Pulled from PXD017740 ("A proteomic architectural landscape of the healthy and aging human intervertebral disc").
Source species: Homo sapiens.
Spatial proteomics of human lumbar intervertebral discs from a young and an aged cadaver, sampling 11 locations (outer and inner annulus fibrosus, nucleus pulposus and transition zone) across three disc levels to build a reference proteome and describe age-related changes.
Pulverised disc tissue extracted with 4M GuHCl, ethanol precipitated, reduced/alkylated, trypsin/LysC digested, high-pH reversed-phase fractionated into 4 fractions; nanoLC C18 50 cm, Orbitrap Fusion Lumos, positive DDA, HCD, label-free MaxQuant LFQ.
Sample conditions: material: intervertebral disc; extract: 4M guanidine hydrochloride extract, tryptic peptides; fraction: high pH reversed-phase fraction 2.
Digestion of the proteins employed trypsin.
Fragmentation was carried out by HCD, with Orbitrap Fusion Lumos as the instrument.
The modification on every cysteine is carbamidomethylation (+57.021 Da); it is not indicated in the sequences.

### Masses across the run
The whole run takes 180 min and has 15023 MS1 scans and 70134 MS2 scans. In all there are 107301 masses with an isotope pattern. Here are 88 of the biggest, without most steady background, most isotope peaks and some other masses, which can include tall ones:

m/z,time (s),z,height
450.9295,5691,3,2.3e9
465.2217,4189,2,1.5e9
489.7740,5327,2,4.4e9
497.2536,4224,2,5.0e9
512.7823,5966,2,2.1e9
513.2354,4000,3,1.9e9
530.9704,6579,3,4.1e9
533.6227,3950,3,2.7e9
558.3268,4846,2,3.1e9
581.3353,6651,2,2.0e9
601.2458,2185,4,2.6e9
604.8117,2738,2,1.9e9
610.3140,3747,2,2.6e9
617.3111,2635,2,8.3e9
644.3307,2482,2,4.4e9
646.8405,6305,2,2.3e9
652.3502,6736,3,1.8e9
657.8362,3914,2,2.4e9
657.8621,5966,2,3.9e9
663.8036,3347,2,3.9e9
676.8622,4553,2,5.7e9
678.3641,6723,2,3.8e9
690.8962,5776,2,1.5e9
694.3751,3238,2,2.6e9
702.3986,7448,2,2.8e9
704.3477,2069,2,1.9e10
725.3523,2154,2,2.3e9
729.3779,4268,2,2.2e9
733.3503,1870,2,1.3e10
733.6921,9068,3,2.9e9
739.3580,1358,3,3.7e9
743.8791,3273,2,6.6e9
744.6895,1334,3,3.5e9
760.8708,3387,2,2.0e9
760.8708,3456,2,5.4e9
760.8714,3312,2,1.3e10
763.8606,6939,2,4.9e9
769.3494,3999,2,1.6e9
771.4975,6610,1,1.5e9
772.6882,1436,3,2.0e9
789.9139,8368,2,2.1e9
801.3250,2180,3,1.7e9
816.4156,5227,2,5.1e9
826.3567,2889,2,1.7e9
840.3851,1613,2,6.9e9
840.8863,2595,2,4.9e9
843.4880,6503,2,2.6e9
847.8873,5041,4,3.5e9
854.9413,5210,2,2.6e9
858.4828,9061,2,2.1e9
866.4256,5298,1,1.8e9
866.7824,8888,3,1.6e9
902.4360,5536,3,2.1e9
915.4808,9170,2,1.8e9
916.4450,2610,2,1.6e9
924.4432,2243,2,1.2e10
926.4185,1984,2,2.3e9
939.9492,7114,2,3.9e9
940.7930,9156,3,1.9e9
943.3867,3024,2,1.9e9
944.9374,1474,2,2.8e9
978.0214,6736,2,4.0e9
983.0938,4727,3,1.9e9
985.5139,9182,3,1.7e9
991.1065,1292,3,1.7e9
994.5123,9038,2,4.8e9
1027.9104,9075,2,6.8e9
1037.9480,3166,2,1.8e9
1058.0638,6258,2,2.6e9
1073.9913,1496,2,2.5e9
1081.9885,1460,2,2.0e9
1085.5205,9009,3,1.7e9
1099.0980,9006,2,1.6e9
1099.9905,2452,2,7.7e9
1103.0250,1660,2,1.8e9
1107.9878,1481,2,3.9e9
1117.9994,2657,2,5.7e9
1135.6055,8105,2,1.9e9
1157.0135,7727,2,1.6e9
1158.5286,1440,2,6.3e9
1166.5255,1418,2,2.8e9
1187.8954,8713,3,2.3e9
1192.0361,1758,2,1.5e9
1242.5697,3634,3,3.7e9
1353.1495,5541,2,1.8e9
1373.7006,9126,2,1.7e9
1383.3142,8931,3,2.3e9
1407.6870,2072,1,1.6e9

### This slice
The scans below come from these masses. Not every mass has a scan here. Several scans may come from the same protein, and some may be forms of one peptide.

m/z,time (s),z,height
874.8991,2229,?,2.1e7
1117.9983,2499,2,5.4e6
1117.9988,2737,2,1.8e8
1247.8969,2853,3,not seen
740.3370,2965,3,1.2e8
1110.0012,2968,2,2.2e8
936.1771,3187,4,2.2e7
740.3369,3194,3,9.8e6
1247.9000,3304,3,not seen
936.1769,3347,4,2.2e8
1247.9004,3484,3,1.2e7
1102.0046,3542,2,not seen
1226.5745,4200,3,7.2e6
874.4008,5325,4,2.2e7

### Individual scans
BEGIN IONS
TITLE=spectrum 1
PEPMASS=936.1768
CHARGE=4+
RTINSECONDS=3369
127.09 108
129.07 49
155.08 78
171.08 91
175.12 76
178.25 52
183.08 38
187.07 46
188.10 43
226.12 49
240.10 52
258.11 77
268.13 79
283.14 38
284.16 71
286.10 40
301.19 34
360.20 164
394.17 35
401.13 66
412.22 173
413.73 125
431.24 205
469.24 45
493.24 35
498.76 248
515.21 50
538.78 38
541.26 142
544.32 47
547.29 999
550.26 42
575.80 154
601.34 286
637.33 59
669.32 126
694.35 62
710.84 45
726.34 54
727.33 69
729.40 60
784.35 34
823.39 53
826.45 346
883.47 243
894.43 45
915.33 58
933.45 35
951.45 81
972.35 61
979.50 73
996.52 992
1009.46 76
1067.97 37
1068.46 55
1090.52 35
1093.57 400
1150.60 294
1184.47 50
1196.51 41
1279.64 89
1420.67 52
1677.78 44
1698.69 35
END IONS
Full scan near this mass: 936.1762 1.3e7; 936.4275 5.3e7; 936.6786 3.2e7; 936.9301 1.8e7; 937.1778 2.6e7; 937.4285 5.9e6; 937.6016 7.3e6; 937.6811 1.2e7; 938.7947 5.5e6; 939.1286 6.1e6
Best hit: AGEP(ox)GLQGPAGP(ox)P(ox)GEKGEP(ox)GDDGP(ox)SGAEGPP(ox)GPQGLAGQR, 65%
Assigned peaks:
m/z 127.09: GP-CO internal
m/z 129.07: b2
m/z 155.08: GP internal
m/z 171.08: P(ox)G internal
m/z 175.12: y1
m/z 187.07: GE internal
m/z 226.12: PQ internal
m/z 240.10: b3-H2O
m/z 258.11: b3
m/z 268.13: GPP(ox) internal
m/z 283.14: QGP internal
m/z 284.16: P(ox)GL internal
m/z 286.10: P(ox)GD internal
m/z 360.20: y3
m/z 401.13: P(ox)GDD internal
m/z 412.22: P(ox)GLQ internal
m/z 413.73: y8++
m/z 431.24: y4
m/z 469.24: P(ox)GLQG internal
m/z 493.24: PP(ox)GPQ internal
m/z 498.76: y10++
m/z 515.21: P(ox)SGAEG internal
m/z 538.78: y11-NH3++
m/z 541.26: b6
m/z 544.32: y5
m/z 547.29: y11++
m/z 550.26: PP(ox)GPQG internal
m/z 575.80: y12++
m/z 601.34: y6
m/z 669.32: b7
m/z 726.34: b8
m/z 729.40: y7
m/z 823.39: b9
m/z 826.45: y8
m/z 883.47: y9
m/z 894.43: b10
m/z 933.45: b11-H2O
m/z 951.45: b11
m/z 979.50: y10-NH3
m/z 996.52: y10
m/z 1067.97: b23++
m/z 1068.46: b23++ M+1
m/z 1093.57: y11
m/z 1150.60: y12
m/z 1196.51: b26++
m/z 1279.64: y13
m/z 1677.78: b18

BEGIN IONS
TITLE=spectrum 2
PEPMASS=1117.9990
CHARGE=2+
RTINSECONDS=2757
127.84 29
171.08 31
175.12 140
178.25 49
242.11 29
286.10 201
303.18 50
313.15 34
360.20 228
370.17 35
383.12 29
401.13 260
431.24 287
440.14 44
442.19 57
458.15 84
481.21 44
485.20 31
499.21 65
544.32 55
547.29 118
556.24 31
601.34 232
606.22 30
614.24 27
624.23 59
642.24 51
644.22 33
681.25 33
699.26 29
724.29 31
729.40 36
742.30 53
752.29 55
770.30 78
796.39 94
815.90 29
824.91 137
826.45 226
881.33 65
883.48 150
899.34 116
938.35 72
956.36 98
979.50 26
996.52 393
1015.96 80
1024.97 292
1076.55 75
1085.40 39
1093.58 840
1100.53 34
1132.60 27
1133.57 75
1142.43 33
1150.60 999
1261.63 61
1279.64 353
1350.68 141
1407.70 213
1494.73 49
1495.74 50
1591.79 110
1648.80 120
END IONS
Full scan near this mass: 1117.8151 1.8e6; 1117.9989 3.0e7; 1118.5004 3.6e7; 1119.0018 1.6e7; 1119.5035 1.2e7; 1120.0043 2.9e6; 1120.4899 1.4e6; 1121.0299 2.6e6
Best hit: GEP(ox)GDDGPSGAEGPP(ox)GPQGLAGQR, 70%
Assigned peaks:
m/z 171.08: P(ox)G internal
m/z 175.12: y1
m/z 242.11: GPS internal
m/z 286.10: P(ox)GD internal
m/z 303.18: y2
m/z 313.15: PSGA internal
m/z 360.20: y3
m/z 401.13: P(ox)GDD internal
m/z 431.24: y4
m/z 442.19: PSGAE internal
m/z 458.15: P(ox)GDDG internal
m/z 499.21: PSGAEG internal
m/z 544.32: y5
m/z 601.34: y6
m/z 644.22: b7
m/z 729.40: y7
m/z 796.39: y17++
m/z 815.90: y18-H2O++
m/z 824.91: y18++
m/z 826.45: y8
m/z 883.48: y9
m/z 938.35: b11-H2O
m/z 956.36: b11
m/z 979.50: y10-NH3
m/z 996.52: y10
m/z 1015.96: y22-H2O++
m/z 1024.97: y22++
m/z 1076.55: y11-NH3
m/z 1085.40: b12
m/z 1093.58: y11
m/z 1133.57: y12-NH3
m/z 1142.43: b13
m/z 1150.60: y12
m/z 1261.63: y13-H2O
m/z 1279.64: y13
m/z 1350.68: y14
m/z 1407.70: y15
m/z 1494.73: y16
m/z 1495.74: y16 M+1
m/z 1591.79: y17
m/z 1648.80: y18

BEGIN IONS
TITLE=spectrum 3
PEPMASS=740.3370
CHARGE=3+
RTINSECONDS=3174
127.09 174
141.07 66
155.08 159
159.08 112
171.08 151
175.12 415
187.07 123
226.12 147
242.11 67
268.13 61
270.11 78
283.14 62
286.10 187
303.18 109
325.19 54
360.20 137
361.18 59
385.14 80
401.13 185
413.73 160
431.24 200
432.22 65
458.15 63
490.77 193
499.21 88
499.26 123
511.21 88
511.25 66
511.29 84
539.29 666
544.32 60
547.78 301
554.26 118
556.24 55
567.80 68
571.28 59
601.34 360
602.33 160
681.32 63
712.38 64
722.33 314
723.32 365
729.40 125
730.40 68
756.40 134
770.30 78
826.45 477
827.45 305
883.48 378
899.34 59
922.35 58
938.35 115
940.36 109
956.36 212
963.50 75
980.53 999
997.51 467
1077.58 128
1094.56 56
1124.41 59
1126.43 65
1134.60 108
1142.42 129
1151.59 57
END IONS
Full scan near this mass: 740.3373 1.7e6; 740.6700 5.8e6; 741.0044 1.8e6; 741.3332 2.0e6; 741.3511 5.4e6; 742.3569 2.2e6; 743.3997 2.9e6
Best hit: GEP(ox)GDDGPSGAEGPPGPQGLAGQR, 60%
Assigned peaks:
m/z 127.09: GP-CO internal
m/z 155.08: GP internal
m/z 159.08: a2
m/z 171.08: P(ox)G internal
m/z 175.12: y1
m/z 187.07: b2
m/z 226.12: PQ internal
m/z 242.11: GPS internal
m/z 270.11: DGP internal
m/z 283.14: GPQ internal
m/z 286.10: P(ox)GD internal
m/z 303.18: y2
m/z 360.20: y3
m/z 385.14: DDGP internal
m/z 401.13: P(ox)GDD internal
m/z 413.73: y8++
m/z 431.24: y4
m/z 458.15: P(ox)GDDG internal
m/z 490.77: y10++
m/z 499.21: PSGAEG internal
m/z 539.29: y11++
m/z 544.32: y5
m/z 567.80: y12++
m/z 601.34: y6
m/z 712.38: y7-NH3
m/z 729.40: y7
m/z 826.45: y8
m/z 883.48: y9
m/z 938.35: b11-H2O
m/z 956.36: b11
m/z 963.50: y10-NH3
m/z 980.53: y10
m/z 1077.58: y11
m/z 1124.41: b13-H2O
m/z 1134.60: y12
m/z 1142.42: b13

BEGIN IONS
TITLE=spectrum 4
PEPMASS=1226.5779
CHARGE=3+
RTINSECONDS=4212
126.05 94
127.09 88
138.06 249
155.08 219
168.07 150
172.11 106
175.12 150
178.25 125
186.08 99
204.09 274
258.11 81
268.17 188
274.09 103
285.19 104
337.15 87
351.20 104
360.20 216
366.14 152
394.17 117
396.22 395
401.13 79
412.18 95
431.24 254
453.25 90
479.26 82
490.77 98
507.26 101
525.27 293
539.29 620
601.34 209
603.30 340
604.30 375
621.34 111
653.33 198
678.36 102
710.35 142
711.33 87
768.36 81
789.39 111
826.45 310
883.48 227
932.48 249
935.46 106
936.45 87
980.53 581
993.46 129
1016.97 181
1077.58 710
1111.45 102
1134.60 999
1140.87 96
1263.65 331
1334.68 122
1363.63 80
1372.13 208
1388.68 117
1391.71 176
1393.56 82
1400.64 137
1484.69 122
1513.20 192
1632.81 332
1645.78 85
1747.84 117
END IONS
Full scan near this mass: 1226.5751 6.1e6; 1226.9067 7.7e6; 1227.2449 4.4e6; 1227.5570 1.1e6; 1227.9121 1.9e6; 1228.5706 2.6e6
Best hit: AGEPGLQGPAGPP(ox)GEKGEP(ox)GDDGPSGAEGPPGPQGLAGQR, 65%
Assigned peaks:
m/z 127.09: PG-CO internal
m/z 155.08: PG internal
m/z 175.12: y1
m/z 258.11: b3
m/z 268.17: PGL internal
m/z 337.15: b4-H2O
m/z 360.20: y3
m/z 394.17: b5-H2O
m/z 396.22: PGLQ internal
m/z 401.13: P(ox)GDD internal
m/z 412.18: b5
m/z 431.24: y4
m/z 453.25: PGLQG internal
m/z 490.77: y10++
m/z 507.26: b6-H2O
m/z 525.27: b6
m/z 539.29: y11++
m/z 601.34: y6
m/z 653.33: b7
m/z 710.35: b8
m/z 789.39: b9-H2O
m/z 826.45: y8
m/z 883.48: y9
m/z 935.46: b11
m/z 980.53: y10
m/z 1016.97: y22++
m/z 1077.58: y11
m/z 1134.60: y12
m/z 1140.87: y37+++
m/z 1263.65: y13
m/z 1334.68: y14
m/z 1363.63: y29-NH3++
m/z 1372.13: y29++
m/z 1391.71: y15
m/z 1400.64: y30++
m/z 1484.69: y32++
m/z 1513.20: y33++
m/z 1632.81: y18
m/z 1645.78: b18
m/z 1747.84: y19

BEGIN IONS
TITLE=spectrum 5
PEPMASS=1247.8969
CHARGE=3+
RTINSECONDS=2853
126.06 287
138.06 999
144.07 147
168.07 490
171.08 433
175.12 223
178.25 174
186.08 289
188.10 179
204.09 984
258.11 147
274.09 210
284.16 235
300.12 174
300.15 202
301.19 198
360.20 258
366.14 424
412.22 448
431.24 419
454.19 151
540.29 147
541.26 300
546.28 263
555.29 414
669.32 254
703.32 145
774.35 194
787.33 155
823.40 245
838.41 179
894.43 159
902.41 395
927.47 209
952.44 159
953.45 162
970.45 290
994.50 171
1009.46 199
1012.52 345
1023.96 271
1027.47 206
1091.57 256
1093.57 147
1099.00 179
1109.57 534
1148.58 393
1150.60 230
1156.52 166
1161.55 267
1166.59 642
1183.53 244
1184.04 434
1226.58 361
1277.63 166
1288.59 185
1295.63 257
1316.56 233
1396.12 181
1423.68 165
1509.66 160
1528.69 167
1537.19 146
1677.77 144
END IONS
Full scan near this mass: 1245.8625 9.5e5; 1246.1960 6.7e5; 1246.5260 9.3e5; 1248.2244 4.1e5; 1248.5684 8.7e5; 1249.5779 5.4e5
Best hit: AGEP(ox)GLQGPAGP(ox)P(ox)GEKGEP(ox)GDDGPSGAEGPP(ox)GP(ox)QGLAGQR, 30%
Assigned peaks:
m/z 175.12: y1
m/z 258.11: b3
m/z 284.16: P(ox)GL internal
m/z 300.12: GEP(ox) internal
m/z 360.20: y3
m/z 412.22: P(ox)GLQ internal
m/z 431.24: y4
m/z 541.26: b6
m/z 555.29: y11++
m/z 669.32: b7
m/z 823.40: b9
m/z 894.43: b10
m/z 1012.52: y10
m/z 1023.96: y22-H2O++
m/z 1109.57: y11
m/z 1166.59: y12
m/z 1277.63: y13-H2O
m/z 1295.63: y13
m/z 1396.12: y29++
m/z 1423.68: y15
m/z 1528.69: y33-NH3++
m/z 1537.19: y33++
m/z 1677.77: b18

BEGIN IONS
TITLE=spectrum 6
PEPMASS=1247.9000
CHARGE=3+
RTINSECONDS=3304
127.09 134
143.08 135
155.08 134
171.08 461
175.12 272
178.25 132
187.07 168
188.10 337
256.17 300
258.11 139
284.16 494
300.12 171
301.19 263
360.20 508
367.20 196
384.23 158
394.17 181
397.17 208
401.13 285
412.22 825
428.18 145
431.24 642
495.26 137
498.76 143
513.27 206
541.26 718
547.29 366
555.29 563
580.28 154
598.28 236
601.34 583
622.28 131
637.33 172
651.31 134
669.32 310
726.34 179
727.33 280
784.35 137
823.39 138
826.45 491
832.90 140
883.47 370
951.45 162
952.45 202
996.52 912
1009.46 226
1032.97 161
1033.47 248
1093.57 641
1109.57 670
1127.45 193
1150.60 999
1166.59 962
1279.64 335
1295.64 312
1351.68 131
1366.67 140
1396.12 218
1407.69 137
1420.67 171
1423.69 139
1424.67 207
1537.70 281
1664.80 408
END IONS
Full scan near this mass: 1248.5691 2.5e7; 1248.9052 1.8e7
Best hit: AGEP(ox)GLQGPAGP(ox)P(ox)GEKGEP(ox)GDDGPSGAEGP(ox)P(ox)GPQGLAGQR, 50%; AGEP(ox)GLQGPAGP(ox)P(ox)GEKGEP(ox)GDDGP(ox)SGAEGPP(ox)GPQGLAGQR, 20%
Assigned peaks, taking the likeliest candidate:
m/z 127.09: GP-CO internal
m/z 143.08: P(ox)G-CO internal
m/z 155.08: GP internal
m/z 171.08: P(ox)G internal
m/z 175.12: y1
m/z 187.07: GE internal
m/z 258.11: b3
m/z 284.16: P(ox)GL internal
m/z 300.12: GEP(ox) internal
m/z 360.20: y3
m/z 401.13: P(ox)GDD internal
m/z 412.22: P(ox)GLQ internal
m/z 428.18: b5
m/z 431.24: y4
m/z 498.76: y10++
m/z 513.27: a6
m/z 541.26: b6
m/z 555.29: y11++
m/z 598.28: P(ox)P(ox)GEKG internal
m/z 601.34: y6
m/z 651.31: b7-H2O
m/z 669.32: b7
m/z 726.34: b8
m/z 823.39: b9
m/z 826.45: y8
m/z 832.90: y18++
m/z 883.47: y9
m/z 951.45: b11
m/z 996.52: y10
m/z 1032.97: y22++
m/z 1033.47: y22++ M+1
m/z 1109.57: y11
m/z 1166.59: y12
m/z 1295.64: y13
m/z 1366.67: y14
m/z 1396.12: y29++
m/z 1423.69: y15
m/z 1664.80: y18

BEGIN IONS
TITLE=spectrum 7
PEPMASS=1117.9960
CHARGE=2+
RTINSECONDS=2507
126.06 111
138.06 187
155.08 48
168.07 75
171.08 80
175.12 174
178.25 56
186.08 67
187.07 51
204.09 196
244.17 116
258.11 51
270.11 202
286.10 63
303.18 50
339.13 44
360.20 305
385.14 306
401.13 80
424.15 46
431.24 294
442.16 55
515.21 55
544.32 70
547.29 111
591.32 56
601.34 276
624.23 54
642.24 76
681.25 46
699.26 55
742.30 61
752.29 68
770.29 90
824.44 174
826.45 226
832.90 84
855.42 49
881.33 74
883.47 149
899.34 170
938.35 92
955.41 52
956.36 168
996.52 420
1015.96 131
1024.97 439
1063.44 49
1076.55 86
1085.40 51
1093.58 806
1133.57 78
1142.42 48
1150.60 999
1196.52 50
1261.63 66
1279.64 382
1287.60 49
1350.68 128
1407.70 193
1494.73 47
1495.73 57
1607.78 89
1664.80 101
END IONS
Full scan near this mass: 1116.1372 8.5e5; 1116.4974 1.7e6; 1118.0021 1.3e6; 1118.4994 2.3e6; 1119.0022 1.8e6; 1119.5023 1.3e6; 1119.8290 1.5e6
Best hit: GEPGDDGP(ox)SGAEGPP(ox)GPQGLAGQR, 75%; GEP(ox)GDDGPSGAEGPP(ox)GPQGLAGQR, 15%
Assigned peaks, taking the likeliest candidate:
m/z 155.08: PG internal
m/z 171.08: GP(ox) internal
m/z 175.12: y1
m/z 187.07: b2
m/z 258.11: GP(ox)S internal
m/z 270.11: PGD internal
m/z 286.10: DGP(ox) internal
m/z 303.18: y2
m/z 360.20: y3
m/z 385.14: PGDD internal
m/z 401.13: DDGP(ox) internal
m/z 431.24: y4
m/z 442.16: PGDDG internal
m/z 515.21: P(ox)SGAEG internal
m/z 544.32: y5
m/z 601.34: y6
m/z 826.45: y8
m/z 832.90: y18++
m/z 883.47: y9
m/z 938.35: b11-H2O
m/z 956.36: b11
m/z 996.52: y10
m/z 1015.96: y22-H2O++
m/z 1024.97: y22++
m/z 1076.55: y11-NH3
m/z 1085.40: b12
m/z 1093.58: y11
m/z 1133.57: y12-NH3
m/z 1142.42: b13
m/z 1150.60: y12
m/z 1261.63: y13-H2O
m/z 1279.64: y13
m/z 1350.68: y14
m/z 1407.70: y15
m/z 1494.73: y16
m/z 1495.73: y16 M+1
m/z 1607.78: y17
m/z 1664.80: y18

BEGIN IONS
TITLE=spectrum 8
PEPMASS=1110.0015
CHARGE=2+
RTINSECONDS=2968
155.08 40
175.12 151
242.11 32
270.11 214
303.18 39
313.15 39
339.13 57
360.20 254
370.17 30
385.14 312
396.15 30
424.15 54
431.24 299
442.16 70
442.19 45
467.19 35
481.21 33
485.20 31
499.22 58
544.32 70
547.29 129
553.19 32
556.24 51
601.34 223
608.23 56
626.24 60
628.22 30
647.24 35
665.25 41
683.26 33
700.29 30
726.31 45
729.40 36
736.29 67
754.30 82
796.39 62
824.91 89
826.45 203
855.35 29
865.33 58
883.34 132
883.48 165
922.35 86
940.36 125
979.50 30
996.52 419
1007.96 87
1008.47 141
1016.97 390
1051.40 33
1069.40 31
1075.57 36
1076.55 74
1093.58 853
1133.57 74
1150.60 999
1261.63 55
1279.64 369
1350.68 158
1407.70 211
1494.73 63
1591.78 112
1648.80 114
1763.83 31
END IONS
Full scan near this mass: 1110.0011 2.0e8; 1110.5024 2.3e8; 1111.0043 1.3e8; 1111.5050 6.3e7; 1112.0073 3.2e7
Best hit: GEPGDDGPSGAEGPP(ox)GPQGLAGQR, 90%
Assigned peaks:
m/z 155.08: PG internal
m/z 175.12: y1
m/z 242.11: GPS internal
m/z 270.11: PGD internal
m/z 303.18: y2
m/z 313.15: PSGA internal
m/z 360.20: y3
m/z 385.14: PGDD internal
m/z 431.24: y4
m/z 442.16: PGDDG internal
m/z 442.19: PSGAE internal
m/z 499.22: PSGAEG internal
m/z 544.32: y5
m/z 553.19: b6-H2O
m/z 601.34: y6
m/z 628.22: b7
m/z 729.40: y7
m/z 796.39: y17++
m/z 824.91: y18++
m/z 826.45: y8
m/z 883.48: y9
m/z 922.35: b11-H2O
m/z 940.36: b11
m/z 979.50: y10-NH3
m/z 996.52: y10
m/z 1007.96: y22-H2O++
m/z 1008.47: y22-NH3++
m/z 1016.97: y22++
m/z 1051.40: b12-H2O
m/z 1069.40: b12
m/z 1076.55: y11-NH3
m/z 1093.58: y11
m/z 1133.57: y12-NH3
m/z 1150.60: y12
m/z 1261.63: y13-H2O
m/z 1279.64: y13
m/z 1350.68: y14
m/z 1407.70: y15
m/z 1494.73: y16
m/z 1591.78: y17
m/z 1648.80: y18
m/z 1763.83: y19

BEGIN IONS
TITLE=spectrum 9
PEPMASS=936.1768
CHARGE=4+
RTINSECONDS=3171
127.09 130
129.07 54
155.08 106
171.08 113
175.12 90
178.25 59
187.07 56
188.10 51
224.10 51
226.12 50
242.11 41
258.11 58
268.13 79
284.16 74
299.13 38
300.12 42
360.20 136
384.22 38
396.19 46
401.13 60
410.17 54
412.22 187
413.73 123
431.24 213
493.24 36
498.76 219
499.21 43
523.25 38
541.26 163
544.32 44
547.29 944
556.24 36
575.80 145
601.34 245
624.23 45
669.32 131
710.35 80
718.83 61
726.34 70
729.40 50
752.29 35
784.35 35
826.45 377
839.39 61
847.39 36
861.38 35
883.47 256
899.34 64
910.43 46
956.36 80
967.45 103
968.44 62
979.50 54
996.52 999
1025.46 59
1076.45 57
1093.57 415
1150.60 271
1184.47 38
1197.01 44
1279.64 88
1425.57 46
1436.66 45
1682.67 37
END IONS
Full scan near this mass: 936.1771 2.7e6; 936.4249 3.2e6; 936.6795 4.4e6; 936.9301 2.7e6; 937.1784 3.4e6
Compared with scan 8, the neutral mass is about 1522.69 Da heavier. Recurring here: scan 8's y6, y7, y8, y9, y10, y11, y12 and y13.
Best hit: AGEP(ox)GLQGP(ox)AGP(ox)P(ox)GEKGEP(ox)GDDGPSGAEGPP(ox)GPQGLAGQR, 65%
Assigned peaks:
m/z 127.09: GP-CO internal
m/z 129.07: b2
m/z 155.08: GP internal
m/z 171.08: P(ox)G internal
m/z 175.12: y1
m/z 187.07: GE internal
m/z 226.12: PQ internal
m/z 242.11: GP(ox)A internal
m/z 258.11: b3
m/z 268.13: GPP(ox) internal
m/z 284.16: P(ox)GL internal
m/z 299.13: QGP(ox) internal
m/z 300.12: GEP(ox) internal
m/z 360.20: y3
m/z 396.19: P(ox)GPQ internal
m/z 401.13: P(ox)GDD internal
m/z 410.17: b5-H2O
m/z 412.22: P(ox)GLQ internal
m/z 413.73: y8++
m/z 431.24: y4
m/z 493.24: PP(ox)GPQ internal
m/z 498.76: y10++
m/z 499.21: PSGAEG internal
m/z 523.25: b6-H2O
m/z 541.26: b6
m/z 544.32: y5
m/z 547.29: y11++
m/z 575.80: y12++
m/z 601.34: y6
m/z 669.32: b7
m/z 726.34: b8
m/z 729.40: y7
m/z 826.45: y8
m/z 839.39: b9
m/z 847.39: b18++
m/z 883.47: y9
m/z 910.43: b10
m/z 967.45: b11
m/z 968.44: y21++
m/z 979.50: y10-NH3
m/z 996.52: y10
m/z 1093.57: y11
m/z 1150.60: y12
m/z 1279.64: y13

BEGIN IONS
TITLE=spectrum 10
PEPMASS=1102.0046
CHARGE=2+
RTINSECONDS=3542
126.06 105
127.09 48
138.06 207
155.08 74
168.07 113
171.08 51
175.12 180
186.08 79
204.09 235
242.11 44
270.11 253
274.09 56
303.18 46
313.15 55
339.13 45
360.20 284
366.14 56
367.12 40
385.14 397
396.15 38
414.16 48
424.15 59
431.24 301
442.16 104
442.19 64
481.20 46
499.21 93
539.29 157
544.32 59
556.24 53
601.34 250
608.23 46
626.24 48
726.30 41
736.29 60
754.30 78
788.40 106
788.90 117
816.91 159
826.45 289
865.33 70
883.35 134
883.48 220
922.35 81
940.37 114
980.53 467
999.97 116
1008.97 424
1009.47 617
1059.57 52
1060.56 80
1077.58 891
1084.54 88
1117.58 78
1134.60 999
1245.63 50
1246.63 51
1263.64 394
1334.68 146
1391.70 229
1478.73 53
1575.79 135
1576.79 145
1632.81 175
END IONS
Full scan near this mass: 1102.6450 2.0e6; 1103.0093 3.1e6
Against scan 8, the neutral mass is about 15.99 Da lighter. The peaks in common include that scan's y1, y2, y3, y4, y5, y6, y8 and y9. Shifted by that mass: scan 8's y10 to 980.53, y11 to 1077.58, y12 to 1134.60, y13 to 1263.64, y14 to 1334.68.
Best hit: GEPGDDGPSGAEGPPGPQGLAGQR, 99%
Assigned peaks:
m/z 127.09: PG-CO internal
m/z 155.08: PG internal
m/z 175.12: y1
m/z 242.11: GPS internal
m/z 270.11: PGD internal
m/z 303.18: y2
m/z 313.15: PSGA internal
m/z 360.20: y3
m/z 385.14: PGDD internal
m/z 431.24: y4
m/z 442.16: PGDDG internal
m/z 442.19: PSGAE internal
m/z 499.21: PSGAEG internal
m/z 544.32: y5
m/z 601.34: y6
m/z 788.40: y17++
m/z 788.90: y17++ M+1
m/z 816.91: y18++
m/z 826.45: y8
m/z 883.48: y9
m/z 922.35: b11-H2O
m/z 940.37: b11
m/z 980.53: y10
m/z 999.97: y22-H2O++
m/z 1008.97: y22++
m/z 1009.47: y22++ M+1
m/z 1060.56: y11-NH3
m/z 1077.58: y11
m/z 1117.58: y12-NH3
m/z 1134.60: y12
m/z 1245.63: y13-H2O
m/z 1246.63: y13-H2O M+1
m/z 1263.64: y13
m/z 1334.68: y14
m/z 1391.70: y15
m/z 1478.73: y16
m/z 1575.79: y17
m/z 1576.79: y17 M+1
m/z 1632.81: y18

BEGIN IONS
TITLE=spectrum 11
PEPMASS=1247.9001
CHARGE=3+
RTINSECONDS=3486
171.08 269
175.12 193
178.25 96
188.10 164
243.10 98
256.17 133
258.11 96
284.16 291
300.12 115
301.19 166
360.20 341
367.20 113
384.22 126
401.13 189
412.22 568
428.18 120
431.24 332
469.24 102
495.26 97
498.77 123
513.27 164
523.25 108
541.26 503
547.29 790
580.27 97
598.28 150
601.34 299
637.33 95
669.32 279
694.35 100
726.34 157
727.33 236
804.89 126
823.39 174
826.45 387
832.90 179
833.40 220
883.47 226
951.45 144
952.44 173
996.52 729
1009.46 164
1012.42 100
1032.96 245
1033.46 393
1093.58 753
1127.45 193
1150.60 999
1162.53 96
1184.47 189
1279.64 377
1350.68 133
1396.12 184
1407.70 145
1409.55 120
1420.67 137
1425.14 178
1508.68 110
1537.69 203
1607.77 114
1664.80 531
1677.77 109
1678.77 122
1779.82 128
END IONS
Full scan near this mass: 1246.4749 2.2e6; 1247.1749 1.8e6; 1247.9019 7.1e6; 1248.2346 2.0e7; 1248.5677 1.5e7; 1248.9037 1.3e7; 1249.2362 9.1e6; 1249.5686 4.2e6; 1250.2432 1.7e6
Compared with scan 8, the neutral mass is about 1522.69 Da heavier. Recurring here: scan 8's y8, y9, y10, y11, y12, y13, y14 and y15.
Best hit: AGEP(ox)GLQGPAGP(ox)P(ox)GEKGEP(ox)GDDGP(ox)SGAEGPP(ox)GPQGLAGQR, 70%
Assigned peaks:
m/z 171.08: P(ox)G internal
m/z 175.12: y1
m/z 243.10: EP(ox) internal
m/z 258.11: b3
m/z 284.16: P(ox)GL internal
m/z 300.12: GEP(ox) internal
m/z 360.20: y3
m/z 401.13: P(ox)GDD internal
m/z 412.22: P(ox)GLQ internal
m/z 428.18: b5
m/z 431.24: y4
m/z 469.24: P(ox)GLQG internal
m/z 498.77: y10++
m/z 513.27: a6
m/z 523.25: b6-H2O
m/z 541.26: b6
m/z 547.29: y11++
m/z 598.28: P(ox)P(ox)GEKG internal
m/z 601.34: y6
m/z 669.32: b7
m/z 726.34: b8
m/z 823.39: b9
m/z 826.45: y8
m/z 832.90: y18++
m/z 833.40: y18++ M+1
m/z 883.47: y9
m/z 951.45: b11
m/z 996.52: y10
m/z 1032.96: y22++
m/z 1033.46: y22++ M+1
m/z 1093.58: y11
m/z 1150.60: y12
m/z 1279.64: y13
m/z 1350.68: y14
m/z 1396.12: y29++
m/z 1407.70: y15
m/z 1508.68: y32++
m/z 1607.77: y17
m/z 1664.80: y18
m/z 1677.77: b18
m/z 1678.77: b18 M+1
m/z 1779.82: y19

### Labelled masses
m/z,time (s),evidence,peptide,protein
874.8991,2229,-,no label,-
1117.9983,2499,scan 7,GEPGDDGP(ox)SGAEGPP(ox)GPQGLAGQR (site uncertain),COL2A1
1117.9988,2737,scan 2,GEP(ox)GDDGPSGAEGPP(ox)GPQGLAGQR (uncertain),"COL2A1, if the peptide is right"
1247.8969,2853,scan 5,AGEP(ox)GLQGPAGP(ox)P(ox)GEKGEP(ox)GDDGPSGAEGPP(ox)GP(ox)QGLAGQR (only a guess),"COL2A1, if the peptide is right"
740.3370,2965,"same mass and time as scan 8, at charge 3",GEPGDDGPSGAEGPP(ox)GPQGLAGQR,COL2A1
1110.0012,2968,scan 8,GEPGDDGPSGAEGPP(ox)GPQGLAGQR,COL2A1
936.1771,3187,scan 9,AGEP(ox)GLQGP(ox)AGP(ox)P(ox)GEKGEP(ox)GDDGPSGAEGPP(ox)GPQGLAGQR (uncertain),"COL2A1, if the peptide is right"
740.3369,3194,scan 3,GEP(ox)GDDGPSGAEGPPGPQGLAGQR (uncertain),"COL2A1, if the peptide is right"
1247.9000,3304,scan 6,AGEP(ox)GLQGPAGP(ox)P(ox)GEKGEP(ox)GDDGPSGAEGP(ox)P(ox)GPQGLAGQR (uncertain),"COL2A1, if the peptide is right"
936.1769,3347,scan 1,AGEP(ox)GLQGPAGP(ox)P(ox)GEKGEP(ox)GDDGP(ox)SGAEGPP(ox)GPQGLAGQR (uncertain),"COL2A1, if the peptide is right"
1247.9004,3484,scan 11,AGEP(ox)GLQGPAGP(ox)P(ox)GEKGEP(ox)GDDGP(ox)SGAEGPP(ox)GPQGLAGQR (uncertain),"COL2A1, if the peptide is right"
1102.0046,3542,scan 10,GEPGDDGPSGAEGPPGPQGLAGQR,COL2A1
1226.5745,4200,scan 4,AGEPGLQGPAGPP(ox)GEKGEP(ox)GDDGPSGAEGPPGPQGLAGQR (uncertain),"COL2A1, if the peptide is right"
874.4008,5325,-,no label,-